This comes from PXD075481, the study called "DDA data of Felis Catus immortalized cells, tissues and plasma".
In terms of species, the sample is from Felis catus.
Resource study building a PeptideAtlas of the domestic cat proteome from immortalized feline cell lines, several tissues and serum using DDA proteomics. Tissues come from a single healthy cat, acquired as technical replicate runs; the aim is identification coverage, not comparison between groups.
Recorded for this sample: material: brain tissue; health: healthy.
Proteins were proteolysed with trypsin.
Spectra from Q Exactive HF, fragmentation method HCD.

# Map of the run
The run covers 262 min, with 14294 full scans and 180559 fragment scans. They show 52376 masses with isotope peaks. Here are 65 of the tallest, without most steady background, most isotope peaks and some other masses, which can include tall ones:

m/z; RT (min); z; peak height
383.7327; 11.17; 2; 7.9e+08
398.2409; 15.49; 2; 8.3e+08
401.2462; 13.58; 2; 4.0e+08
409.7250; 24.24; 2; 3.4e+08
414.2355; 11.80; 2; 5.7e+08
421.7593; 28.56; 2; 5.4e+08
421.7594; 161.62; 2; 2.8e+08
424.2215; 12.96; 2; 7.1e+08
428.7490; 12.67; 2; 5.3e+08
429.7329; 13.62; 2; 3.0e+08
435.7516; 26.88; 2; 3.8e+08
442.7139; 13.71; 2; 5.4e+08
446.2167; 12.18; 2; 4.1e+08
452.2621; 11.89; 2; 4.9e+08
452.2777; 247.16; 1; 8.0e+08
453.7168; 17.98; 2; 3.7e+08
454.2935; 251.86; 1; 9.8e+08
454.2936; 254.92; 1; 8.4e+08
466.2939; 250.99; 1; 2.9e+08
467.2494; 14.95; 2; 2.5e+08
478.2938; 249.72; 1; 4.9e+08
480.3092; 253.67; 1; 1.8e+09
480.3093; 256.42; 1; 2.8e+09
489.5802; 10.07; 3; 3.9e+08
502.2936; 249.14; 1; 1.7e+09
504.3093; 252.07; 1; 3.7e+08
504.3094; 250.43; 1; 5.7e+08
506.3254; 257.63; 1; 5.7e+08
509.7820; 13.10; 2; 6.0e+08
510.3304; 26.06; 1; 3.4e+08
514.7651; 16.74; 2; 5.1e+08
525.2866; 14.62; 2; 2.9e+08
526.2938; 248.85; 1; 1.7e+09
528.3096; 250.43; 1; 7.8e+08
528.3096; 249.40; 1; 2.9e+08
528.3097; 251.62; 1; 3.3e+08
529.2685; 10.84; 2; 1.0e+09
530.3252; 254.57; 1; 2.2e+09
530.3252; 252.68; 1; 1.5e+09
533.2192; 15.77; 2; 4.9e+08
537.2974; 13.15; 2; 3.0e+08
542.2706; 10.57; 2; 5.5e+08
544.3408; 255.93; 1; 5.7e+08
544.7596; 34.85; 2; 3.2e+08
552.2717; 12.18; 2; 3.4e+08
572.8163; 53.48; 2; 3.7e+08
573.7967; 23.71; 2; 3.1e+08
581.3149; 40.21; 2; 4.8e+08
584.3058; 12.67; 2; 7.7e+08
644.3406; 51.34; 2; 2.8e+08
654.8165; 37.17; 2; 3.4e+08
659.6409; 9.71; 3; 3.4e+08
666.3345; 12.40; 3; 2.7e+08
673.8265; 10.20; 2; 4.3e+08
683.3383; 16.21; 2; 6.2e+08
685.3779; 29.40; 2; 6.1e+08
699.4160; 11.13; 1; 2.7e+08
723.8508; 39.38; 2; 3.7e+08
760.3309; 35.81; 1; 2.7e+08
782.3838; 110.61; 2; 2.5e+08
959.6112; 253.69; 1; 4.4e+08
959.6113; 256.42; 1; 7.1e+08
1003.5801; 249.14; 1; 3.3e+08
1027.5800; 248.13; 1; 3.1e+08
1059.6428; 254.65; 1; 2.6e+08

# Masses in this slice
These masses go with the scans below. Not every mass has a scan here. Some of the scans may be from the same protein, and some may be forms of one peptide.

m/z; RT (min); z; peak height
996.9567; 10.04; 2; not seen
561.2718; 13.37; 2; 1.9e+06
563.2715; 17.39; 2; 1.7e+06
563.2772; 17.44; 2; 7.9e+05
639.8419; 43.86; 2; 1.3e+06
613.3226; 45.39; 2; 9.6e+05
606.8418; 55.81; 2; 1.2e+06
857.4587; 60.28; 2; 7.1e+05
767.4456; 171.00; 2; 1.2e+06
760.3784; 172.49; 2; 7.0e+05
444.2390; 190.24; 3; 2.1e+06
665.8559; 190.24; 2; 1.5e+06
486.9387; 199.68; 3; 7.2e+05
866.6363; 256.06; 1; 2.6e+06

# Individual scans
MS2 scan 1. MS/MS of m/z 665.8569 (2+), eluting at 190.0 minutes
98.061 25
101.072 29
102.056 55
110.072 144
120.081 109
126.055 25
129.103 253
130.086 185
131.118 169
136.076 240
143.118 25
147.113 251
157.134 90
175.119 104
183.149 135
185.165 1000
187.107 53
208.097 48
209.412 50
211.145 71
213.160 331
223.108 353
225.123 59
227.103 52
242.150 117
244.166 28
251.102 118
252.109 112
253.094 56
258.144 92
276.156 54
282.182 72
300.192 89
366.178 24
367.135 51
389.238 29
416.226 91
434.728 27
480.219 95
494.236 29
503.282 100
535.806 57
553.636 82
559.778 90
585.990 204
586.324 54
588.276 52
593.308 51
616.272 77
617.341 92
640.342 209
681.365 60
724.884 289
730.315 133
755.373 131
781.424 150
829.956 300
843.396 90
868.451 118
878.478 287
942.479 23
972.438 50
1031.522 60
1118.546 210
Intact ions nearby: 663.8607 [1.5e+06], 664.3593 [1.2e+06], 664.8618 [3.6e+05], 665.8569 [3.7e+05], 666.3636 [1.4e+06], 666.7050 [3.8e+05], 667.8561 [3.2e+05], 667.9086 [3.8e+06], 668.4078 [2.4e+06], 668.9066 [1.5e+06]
Top hit: LVSYLDHNLEK
Confidence: 99%
Close rivals: -
Source protein: Prosaposin (PSAP, A0ABI7YHN0)
Labelled peaks: {"147.11": "y1", "276.16": "y2", "389.24": "y3", "503.28": "y4", "640.34": "y5", "755.37": "y6", "868.45": "y7", "434.73": "y7++", "1031.52": "y8", "1118.55": "y9", "559.78": "y9++", "213.16": "b2", "300.19": "b3", "129.10": "y1-H2O", "130.09": "y1-NH3", "258.14": "y2-H2O", "282.18": "b3-H2O", "185.17": "a2", "187.11": "internal VS", "223.11": "internal SY-CO", "251.10": "internal SY", "252.11": "internal HN", "253.09": "internal DH", "366.18": "internal LDH", "367.14": "internal DHN", "480.22": "internal LDHN", "494.24": "internal HNLE", "102.06": "imm. E", "110.07": "imm. H", "136.08": "imm. Y"}

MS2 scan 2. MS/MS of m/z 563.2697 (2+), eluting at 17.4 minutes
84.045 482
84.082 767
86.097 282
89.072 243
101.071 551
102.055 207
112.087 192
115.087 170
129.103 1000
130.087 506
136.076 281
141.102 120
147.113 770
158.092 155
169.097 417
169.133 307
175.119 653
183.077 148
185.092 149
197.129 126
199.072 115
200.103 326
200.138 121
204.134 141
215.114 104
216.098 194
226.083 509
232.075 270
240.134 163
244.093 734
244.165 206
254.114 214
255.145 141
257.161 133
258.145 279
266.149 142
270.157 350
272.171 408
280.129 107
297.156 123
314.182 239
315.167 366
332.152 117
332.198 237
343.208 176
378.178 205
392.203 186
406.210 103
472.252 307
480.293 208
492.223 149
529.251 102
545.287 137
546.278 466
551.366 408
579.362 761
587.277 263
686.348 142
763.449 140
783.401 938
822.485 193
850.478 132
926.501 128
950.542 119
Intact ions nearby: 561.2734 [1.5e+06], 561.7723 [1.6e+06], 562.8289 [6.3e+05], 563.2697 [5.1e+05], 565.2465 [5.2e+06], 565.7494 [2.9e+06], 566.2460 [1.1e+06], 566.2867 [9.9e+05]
Top hit: ENVPVDEAPR
Confidence: 90%
Close rivals: -
Source protein: Calmodulin regulated spectrin associated protein 1 (CAMSAP1, A0ABI8AP67)
Labelled peaks: {"175.12": "y1", "272.17": "y2", "343.21": "y3", "472.25": "y4", "587.28": "y5", "686.35": "y6", "783.40": "y7", "392.20": "y7++", "244.09": "b2", "158.09": "y1-NH3", "255.15": "y2-NH3", "226.08": "b2-H2O", "102.06": "a1", "216.10": "a2", "315.17": "a3", "84.05": "imm. E-H2O", "112.09": "imm. R-NH3"}

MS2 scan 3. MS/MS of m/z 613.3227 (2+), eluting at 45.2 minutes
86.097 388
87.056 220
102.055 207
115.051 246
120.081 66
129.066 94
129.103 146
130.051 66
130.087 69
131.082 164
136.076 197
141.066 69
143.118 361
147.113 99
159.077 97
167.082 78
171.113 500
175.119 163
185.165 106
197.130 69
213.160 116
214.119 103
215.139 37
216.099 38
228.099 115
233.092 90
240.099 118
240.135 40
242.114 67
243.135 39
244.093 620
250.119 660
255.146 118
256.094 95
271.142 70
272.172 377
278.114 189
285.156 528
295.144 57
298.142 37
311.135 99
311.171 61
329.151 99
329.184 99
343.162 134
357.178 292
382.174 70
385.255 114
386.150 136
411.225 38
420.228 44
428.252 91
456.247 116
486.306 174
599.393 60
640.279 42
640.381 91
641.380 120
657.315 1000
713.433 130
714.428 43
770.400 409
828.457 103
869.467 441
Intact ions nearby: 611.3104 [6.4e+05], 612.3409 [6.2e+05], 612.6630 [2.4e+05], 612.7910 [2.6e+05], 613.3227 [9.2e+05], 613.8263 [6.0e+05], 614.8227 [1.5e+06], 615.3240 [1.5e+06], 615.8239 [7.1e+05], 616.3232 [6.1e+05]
Top hit: GGEIVIPC[+57.0215]QPR
Confidence: 99%
Close rivals: -
Source protein: Contactin 2 (CNTN2, A0ABI7YL48)
Labelled peaks: {"175.12": "y1", "272.17": "y2", "657.32": "y5", "770.40": "y6", "869.47": "y7", "115.05": "b2", "244.09": "b3", "357.18": "b4", "456.25": "b5", "255.15": "y2-NH3", "87.06": "a2", "216.10": "a3", "329.18": "a4", "428.25": "a5", "185.17": "internal IV-CO", "213.16": "internal IV", "215.14": "internal EI-CO", "243.14": "internal EI", "386.15": "internal PC[+57.0215]Q", "86.10": "imm. L/I", "102.06": "imm. E"}

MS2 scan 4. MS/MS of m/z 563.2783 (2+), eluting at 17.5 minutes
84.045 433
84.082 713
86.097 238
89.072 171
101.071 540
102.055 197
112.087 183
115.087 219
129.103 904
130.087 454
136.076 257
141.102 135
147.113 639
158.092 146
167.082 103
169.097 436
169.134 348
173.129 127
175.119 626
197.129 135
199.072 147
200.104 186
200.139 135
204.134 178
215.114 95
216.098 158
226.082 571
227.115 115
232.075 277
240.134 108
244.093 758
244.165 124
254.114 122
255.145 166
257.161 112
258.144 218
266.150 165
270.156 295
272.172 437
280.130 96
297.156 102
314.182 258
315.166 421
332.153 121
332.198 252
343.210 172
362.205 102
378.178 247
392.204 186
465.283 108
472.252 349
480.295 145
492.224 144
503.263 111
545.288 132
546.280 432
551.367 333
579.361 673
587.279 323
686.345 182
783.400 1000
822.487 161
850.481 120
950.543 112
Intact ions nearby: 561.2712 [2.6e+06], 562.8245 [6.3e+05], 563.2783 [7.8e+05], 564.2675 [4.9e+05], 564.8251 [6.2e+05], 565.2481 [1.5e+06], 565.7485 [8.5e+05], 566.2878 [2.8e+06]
The same precursor as scan 2 and at about the same time. The peaks in common include that scan's y1, y2, y3, y4, y5, y6, y7 and y7++.
Top hit: ENVPVDEAPR
Confidence: 99%
Close rivals: -
Source protein: Calmodulin regulated spectrin associated protein 1 (CAMSAP1, A0ABI8AP67)
Labelled peaks: {"175.12": "y1", "272.17": "y2", "343.21": "y3", "472.25": "y4", "587.28": "y5", "686.35": "y6", "783.40": "y7", "392.20": "y7++", "244.09": "b2", "158.09": "y1-NH3", "255.15": "y2-NH3", "226.08": "b2-H2O", "102.06": "a1", "216.10": "a2", "315.17": "a3", "84.05": "imm. E-H2O", "112.09": "imm. R-NH3"}

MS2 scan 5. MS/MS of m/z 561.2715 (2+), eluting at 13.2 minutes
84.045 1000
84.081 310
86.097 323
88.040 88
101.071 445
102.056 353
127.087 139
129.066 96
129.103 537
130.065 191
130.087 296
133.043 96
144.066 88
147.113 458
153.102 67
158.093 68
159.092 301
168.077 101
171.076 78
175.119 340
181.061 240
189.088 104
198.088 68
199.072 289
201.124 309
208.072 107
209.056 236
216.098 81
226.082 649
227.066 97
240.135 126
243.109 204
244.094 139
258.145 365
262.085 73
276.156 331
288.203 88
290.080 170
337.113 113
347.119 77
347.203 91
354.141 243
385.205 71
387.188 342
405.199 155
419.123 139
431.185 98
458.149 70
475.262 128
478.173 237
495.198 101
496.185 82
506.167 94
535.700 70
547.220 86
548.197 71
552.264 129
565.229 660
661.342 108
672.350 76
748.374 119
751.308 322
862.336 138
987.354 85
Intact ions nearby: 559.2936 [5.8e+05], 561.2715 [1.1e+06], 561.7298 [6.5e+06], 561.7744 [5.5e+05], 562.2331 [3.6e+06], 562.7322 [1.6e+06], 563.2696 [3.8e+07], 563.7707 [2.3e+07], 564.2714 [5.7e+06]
Top hit: QGSTSWQTAR
Confidence: 90%
Close rivals: -
Source protein: Contactin 2 (CNTN2, A0ABI7YL48)
Labelled peaks: {"175.12": "y1", "347.20": "y3", "475.26": "y4", "661.34": "y5", "748.37": "y6", "168.08": "b2-H2O", "101.07": "a1", "158.09": "a2", "552.26": "precursor-H2O++", "84.05": "imm. Q-NH3", "159.09": "imm. W"}

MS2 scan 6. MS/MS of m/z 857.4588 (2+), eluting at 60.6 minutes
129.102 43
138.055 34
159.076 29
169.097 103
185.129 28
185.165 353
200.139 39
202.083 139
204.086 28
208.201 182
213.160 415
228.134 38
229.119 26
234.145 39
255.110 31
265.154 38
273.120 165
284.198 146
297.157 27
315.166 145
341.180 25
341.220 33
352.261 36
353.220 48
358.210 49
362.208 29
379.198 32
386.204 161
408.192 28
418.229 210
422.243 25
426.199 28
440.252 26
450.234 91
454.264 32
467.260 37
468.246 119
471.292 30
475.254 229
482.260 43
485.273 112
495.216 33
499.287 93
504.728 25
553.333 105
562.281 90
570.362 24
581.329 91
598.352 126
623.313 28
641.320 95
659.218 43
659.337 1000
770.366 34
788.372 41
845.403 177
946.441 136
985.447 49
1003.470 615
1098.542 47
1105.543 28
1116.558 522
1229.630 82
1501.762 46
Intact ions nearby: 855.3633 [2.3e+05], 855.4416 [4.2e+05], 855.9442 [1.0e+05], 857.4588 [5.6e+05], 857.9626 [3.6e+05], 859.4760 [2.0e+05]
Top hit: VLASNILGTGEPSGPSSK
Confidence: 99%
Close rivals: -
Source protein: Contactin 2 (CNTN2, A0ABI7YL48)
Labelled peaks: {"234.15": "y2", "418.23": "y4", "475.25": "y5", "562.28": "y6", "659.34": "y7", "788.37": "y8", "845.40": "y9", "946.44": "y10", "1003.47": "y11", "1116.56": "y12", "1229.63": "y13", "1501.76": "y16", "213.16": "b2", "284.20": "b3", "485.27": "b5", "598.35": "b6", "129.10": "y1-H2O", "641.32": "y7-H2O", "770.37": "y8-H2O", "985.45": "y11-H2O", "1098.54": "y12-H2O", "353.22": "b4-H2O", "467.26": "b5-H2O", "468.25": "b5-NH3", "581.33": "b6-NH3", "185.17": "a2", "570.36": "a6", "159.08": "internal AS", "185.13": "internal LA", "200.14": "internal NI-CO", "202.08": "internal SN", "228.13": "internal NI", "255.11": "internal ASN-H2O", "273.12": "internal ASN", "297.16": "internal SNI-H2O", "315.17": "internal SNI", "341.22": "internal NIL", "386.20": "internal LASN", "426.20": "internal PSGPS"}

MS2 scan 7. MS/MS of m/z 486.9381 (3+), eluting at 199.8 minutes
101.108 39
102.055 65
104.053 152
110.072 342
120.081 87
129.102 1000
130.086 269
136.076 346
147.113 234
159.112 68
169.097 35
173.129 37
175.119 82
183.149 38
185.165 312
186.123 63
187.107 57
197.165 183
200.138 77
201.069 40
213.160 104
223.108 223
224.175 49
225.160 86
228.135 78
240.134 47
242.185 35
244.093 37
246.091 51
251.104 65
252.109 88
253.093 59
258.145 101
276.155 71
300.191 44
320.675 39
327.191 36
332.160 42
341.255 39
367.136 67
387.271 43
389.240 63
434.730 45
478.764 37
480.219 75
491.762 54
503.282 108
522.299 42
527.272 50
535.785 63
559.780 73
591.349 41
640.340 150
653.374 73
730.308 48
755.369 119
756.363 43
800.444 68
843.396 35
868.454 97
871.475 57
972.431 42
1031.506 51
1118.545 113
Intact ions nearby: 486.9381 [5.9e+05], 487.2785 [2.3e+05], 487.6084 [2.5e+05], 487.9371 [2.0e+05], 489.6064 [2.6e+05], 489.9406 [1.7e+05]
Relative to scan 1, the neutral mass is about 128.09 Da heavier. Recurring here: scan 1's y3, y4, y5, y6, y7, y7++, y9 and y9++. Shifted by that mass: scan 1's b2 to 341.26 (b3 here).
Top hit: KLVSYLDHNLEK
Confidence: 99%
Close rivals: -
Source protein: Prosaposin (PSAP, A0ABI7YHN0)
Labelled peaks: {"147.11": "y1", "276.16": "y2", "389.24": "y3", "503.28": "y4", "640.34": "y5", "320.68": "y5++", "755.37": "y6", "868.45": "y7", "434.73": "y7++", "1118.55": "y9", "559.78": "y9++", "242.19": "b2", "341.26": "b3", "591.35": "b5", "478.76": "b8++", "535.79": "b9++", "129.10": "y1-H2O", "130.09": "y1-NH3", "258.15": "y2-H2O", "224.18": "b2-H2O", "225.16": "b2-NH3", "527.27": "b9-NH3++", "101.11": "a1", "159.11": "internal VS-CO", "169.10": "internal VS-H2O", "185.17": "internal LV-CO", "187.11": "internal VS", "200.14": "internal NL-CO", "213.16": "internal LV", "223.11": "internal SY-CO", "228.14": "internal NL", "251.10": "internal SY", "252.11": "internal HN", "253.09": "internal DH", "300.19": "internal LVS", "367.14": "internal DHN", "480.22": "internal LDHN", "102.06": "imm. E", "110.07": "imm. H", "136.08": "imm. Y"}

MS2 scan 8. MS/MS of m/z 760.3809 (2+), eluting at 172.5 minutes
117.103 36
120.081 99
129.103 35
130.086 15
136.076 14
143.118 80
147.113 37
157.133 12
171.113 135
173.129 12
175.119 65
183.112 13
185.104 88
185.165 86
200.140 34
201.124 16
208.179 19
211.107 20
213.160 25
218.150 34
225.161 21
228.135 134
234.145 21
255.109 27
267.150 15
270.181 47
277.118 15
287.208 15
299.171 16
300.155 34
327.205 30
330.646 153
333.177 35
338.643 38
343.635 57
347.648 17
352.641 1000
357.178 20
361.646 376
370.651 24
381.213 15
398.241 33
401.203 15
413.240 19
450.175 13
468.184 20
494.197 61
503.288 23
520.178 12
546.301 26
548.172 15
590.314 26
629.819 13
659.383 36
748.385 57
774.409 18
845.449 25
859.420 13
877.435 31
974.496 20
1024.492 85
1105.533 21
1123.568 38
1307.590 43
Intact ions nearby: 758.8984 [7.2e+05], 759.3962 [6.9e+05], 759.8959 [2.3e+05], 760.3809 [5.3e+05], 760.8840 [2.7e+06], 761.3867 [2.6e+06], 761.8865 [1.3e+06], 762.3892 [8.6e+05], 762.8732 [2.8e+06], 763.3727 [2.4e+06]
Top hit: VISDMEADIGSNLR
Confidence: 90%
Close rivals: -
Source protein: Contactin 2 (CNTN2, A0ABI7YL48)
Labelled peaks: {"175.12": "y1", "546.30": "y5", "659.38": "y6", "774.41": "y7", "845.45": "y8", "974.50": "y9", "1105.53": "y10", "1307.59": "y12", "213.16": "b2", "185.17": "a2"}
Probable second peptide in the scan: AVVQVFEGTSGIDAK (2+), giving y1 147.11, b2 171.11, y2 218.15, b3 270.18, y3 333.18, b4 398.24, y6 590.31, y8 748.39, y10 1024.49, y11 1123.57

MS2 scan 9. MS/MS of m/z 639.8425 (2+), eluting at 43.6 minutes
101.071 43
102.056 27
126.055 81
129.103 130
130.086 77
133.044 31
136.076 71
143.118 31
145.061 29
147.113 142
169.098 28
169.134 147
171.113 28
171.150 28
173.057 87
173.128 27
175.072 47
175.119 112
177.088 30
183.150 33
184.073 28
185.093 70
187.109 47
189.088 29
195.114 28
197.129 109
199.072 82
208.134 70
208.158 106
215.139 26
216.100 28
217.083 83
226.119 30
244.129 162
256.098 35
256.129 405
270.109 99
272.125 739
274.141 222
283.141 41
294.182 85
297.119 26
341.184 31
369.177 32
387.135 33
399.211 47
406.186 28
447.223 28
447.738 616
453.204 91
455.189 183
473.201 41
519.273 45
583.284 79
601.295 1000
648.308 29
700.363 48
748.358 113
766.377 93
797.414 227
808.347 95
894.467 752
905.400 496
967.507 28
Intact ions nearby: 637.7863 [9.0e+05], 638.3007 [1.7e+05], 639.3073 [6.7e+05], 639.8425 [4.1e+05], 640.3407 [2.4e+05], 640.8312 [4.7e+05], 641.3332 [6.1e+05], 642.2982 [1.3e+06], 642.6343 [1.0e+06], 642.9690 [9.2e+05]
Top hit: GDVLPPVPGQGDK
Confidence: 99%
Close rivals: -
Source protein: Roundabout guidance receptor 2 (ROBO2, A0ABI7WGW2)
Labelled peaks: {"147.11": "y1", "447.22": "y4", "601.30": "y6", "700.36": "y7", "797.41": "y8", "399.21": "y8++", "894.47": "y9", "447.74": "y9++", "173.06": "b2", "272.13": "b3", "129.10": "y1-H2O", "130.09": "y1-NH3", "583.28": "y6-H2O", "145.06": "a2", "244.13": "a3", "169.13": "internal PV-CO", "195.11": "internal PP", "197.13": "internal PV", "283.14": "internal PGQ", "294.18": "internal PPV", "455.19": "internal PGQGD", "101.07": "imm. Q"}

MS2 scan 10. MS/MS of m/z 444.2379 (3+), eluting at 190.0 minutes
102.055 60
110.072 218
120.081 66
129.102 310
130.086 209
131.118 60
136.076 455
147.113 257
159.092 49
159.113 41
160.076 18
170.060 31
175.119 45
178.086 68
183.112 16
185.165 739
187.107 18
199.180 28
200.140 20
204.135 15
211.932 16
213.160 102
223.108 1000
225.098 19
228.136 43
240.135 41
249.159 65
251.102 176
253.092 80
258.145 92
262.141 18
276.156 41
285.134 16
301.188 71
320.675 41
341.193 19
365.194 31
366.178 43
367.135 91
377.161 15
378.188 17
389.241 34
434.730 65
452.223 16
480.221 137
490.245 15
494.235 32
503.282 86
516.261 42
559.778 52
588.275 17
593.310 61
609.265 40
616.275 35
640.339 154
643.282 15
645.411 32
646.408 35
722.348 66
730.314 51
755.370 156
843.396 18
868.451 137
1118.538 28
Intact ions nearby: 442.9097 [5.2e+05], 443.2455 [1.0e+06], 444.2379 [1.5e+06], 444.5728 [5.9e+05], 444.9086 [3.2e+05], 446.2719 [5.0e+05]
The same neutral mass as scan 1, at another charge and at about the same time. Recurring here: that scan's y2, y3, y4, y5, y6, y7, y7++ and y9++.
Top hit: LVSYLDHNLEK
Confidence: 99%
Close rivals: -
Source protein: Prosaposin (PSAP, A0ABI7YHN0)
Labelled peaks: {"147.11": "y1", "276.16": "y2", "389.24": "y3", "503.28": "y4", "640.34": "y5", "320.68": "y5++", "755.37": "y6", "378.19": "y6++", "868.45": "y7", "434.73": "y7++", "516.26": "y8++", "559.78": "y9++", "213.16": "b2", "129.10": "y1-H2O", "130.09": "y1-NH3", "258.15": "y2-H2O", "185.17": "a2", "159.11": "internal VS-CO", "187.11": "internal VS", "200.14": "internal NL-CO", "223.11": "internal SY-CO", "225.10": "internal DH-CO", "228.14": "internal NL", "251.10": "internal SY", "253.09": "internal DH", "365.19": "internal HNL", "366.18": "internal LDH", "367.14": "internal DHN", "480.22": "internal LDHN", "494.24": "internal HNLE", "102.06": "imm. E", "110.07": "imm. H", "136.08": "imm. Y"}

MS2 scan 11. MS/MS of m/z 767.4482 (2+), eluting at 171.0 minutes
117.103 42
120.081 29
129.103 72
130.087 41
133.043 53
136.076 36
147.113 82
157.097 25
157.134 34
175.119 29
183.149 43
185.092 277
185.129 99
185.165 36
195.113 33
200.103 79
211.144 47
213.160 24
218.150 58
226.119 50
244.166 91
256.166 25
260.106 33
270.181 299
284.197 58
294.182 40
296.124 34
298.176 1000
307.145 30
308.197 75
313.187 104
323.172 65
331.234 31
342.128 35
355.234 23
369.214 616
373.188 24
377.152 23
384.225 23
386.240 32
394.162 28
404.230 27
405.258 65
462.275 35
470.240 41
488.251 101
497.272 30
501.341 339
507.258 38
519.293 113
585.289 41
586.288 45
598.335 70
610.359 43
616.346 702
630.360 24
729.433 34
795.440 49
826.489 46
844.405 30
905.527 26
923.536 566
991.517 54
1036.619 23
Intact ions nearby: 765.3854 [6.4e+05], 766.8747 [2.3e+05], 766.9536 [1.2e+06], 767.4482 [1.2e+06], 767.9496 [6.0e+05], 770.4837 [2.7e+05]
Top hit: no reliable match

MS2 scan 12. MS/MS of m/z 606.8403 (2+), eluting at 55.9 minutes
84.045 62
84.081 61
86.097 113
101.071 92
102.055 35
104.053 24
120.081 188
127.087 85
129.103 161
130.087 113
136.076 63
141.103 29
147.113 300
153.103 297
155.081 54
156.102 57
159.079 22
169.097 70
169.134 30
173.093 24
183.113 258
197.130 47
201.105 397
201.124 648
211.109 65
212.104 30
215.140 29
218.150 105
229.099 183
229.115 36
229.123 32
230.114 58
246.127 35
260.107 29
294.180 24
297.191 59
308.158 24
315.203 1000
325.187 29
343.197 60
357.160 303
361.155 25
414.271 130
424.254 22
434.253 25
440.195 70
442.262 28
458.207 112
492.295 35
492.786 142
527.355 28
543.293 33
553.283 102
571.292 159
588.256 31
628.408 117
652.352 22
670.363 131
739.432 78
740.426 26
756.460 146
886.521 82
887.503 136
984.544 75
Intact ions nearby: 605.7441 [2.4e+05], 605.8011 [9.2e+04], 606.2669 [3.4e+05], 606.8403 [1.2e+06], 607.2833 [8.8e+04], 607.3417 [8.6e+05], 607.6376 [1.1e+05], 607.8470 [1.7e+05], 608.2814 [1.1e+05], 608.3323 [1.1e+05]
Top hit: EVPMQTLVPAK
Confidence: 99%
Close rivals: -
Source protein: Prosaposin (PSAP, A0ABI7YHN0)
Labelled peaks: {"147.11": "y1", "218.15": "y2", "315.20": "y3", "414.27": "y4", "527.36": "y5", "628.41": "y6", "756.46": "y7", "887.50": "y8", "984.54": "y9", "492.79": "y9++", "229.12": "b2", "129.10": "y1-H2O", "130.09": "y1-NH3", "297.19": "y3-H2O", "739.43": "y7-NH3", "211.11": "b2-H2O", "308.16": "b3-H2O", "102.06": "a1", "201.12": "a2", "141.10": "internal PA-CO", "169.10": "internal PA", "169.13": "internal VP-CO", "197.13": "internal VP", "201.11": "internal PM-CO", "212.10": "internal QT-H2O", "215.14": "internal TL", "229.10": "internal PM", "230.11": "internal QT", "260.11": "internal MQ", "325.19": "internal QTL-H2O", "343.20": "internal QTL", "357.16": "internal PMQ", "361.16": "internal MQT", "458.21": "internal PMQT", "571.29": "internal PMQTL", "670.36": "internal PMQTLV", "84.05": "imm. E-H2O", "84.08": "imm. K-NH3", "86.10": "imm. L/I", "101.07": "imm. Q", "104.05": "imm. M"}

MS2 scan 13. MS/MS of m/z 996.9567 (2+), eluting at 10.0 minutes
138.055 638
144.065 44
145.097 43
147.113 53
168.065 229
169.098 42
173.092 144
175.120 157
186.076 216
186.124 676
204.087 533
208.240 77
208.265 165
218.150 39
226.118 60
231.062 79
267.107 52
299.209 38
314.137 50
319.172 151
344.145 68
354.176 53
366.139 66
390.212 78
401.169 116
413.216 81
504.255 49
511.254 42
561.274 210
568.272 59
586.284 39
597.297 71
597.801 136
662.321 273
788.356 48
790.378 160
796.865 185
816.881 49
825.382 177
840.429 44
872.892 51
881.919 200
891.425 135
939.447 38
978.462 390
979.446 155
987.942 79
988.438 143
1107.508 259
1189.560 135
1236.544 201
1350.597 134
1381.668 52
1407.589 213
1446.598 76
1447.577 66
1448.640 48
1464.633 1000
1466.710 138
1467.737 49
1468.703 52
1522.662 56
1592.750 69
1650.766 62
Top hit: DDLGKGGNEESTQTGNAGSR
Confidence: 99%
Close rivals: -
Source protein: Superoxide dismutase [Cu-Zn] (A0ABI7XFM9)
Labelled peaks: {"175.12": "y1", "319.17": "y3", "390.21": "y4", "504.26": "y5", "561.27": "y6", "662.32": "y7", "790.38": "y8", "891.43": "y9", "978.46": "y10", "1107.51": "y11", "1236.54": "y12", "1350.60": "y13", "1407.59": "y14", "1464.63": "y15", "1592.75": "y16", "796.87": "y16++", "825.38": "y17++", "881.92": "y18++", "939.45": "y19++", "231.06": "b2", "344.15": "b3", "401.17": "b4", "586.28": "b6", "1446.60": "y15-H2O", "1447.58": "y15-NH3", "788.36": "y16-NH3++", "511.25": "b5-H2O", "568.27": "b6-H2O", "987.94": "precursor-H2O++", "988.44": "precursor-NH3++", "186.12": "internal GK", "299.21": "internal LGK"}

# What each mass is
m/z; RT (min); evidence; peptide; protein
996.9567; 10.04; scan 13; DDLGKGGNEESTQTGNAGSR; Superoxide dismutase [Cu-Zn] (A0ABI7XFM9)
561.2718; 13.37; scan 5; QGSTSWQTAR; CNTN2
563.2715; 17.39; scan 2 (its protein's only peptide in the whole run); ENVPVDEAPR; CAMSAP1 (rests on one peptide)
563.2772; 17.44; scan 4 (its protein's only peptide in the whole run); ENVPVDEAPR; CAMSAP1 (rests on one peptide)
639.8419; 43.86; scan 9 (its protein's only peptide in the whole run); GDVLPPVPGQGDK; ROBO2 (rests on one peptide)
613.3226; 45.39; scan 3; GGEIVIPC[+57.0215]QPR; CNTN2
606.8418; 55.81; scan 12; EVPMQTLVPAK; PSAP
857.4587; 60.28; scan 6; VLASNILGTGEPSGPSSK; CNTN2
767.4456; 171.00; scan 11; unknown; -
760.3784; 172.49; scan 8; VISDMEADIGSNLR; CNTN2
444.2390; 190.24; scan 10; LVSYLDHNLEK; PSAP
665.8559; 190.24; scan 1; LVSYLDHNLEK; PSAP
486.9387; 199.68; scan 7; KLVSYLDHNLEK; PSAP
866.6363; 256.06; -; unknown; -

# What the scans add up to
- Scans 1, 7, 10 and 12: 3 peptides of Prosaposin (PSAP, A0ABI7YHN0). These scans cover residues 323-333 and 461-472 of its 571 residues.
- Scans 3, 5, 6 and 8: 4 peptides of Contactin 2 (CNTN2, A0ABI7YL48). These scans cover residues 418-431, 519-529, 771-788 and 839-848 of its 1126 residues.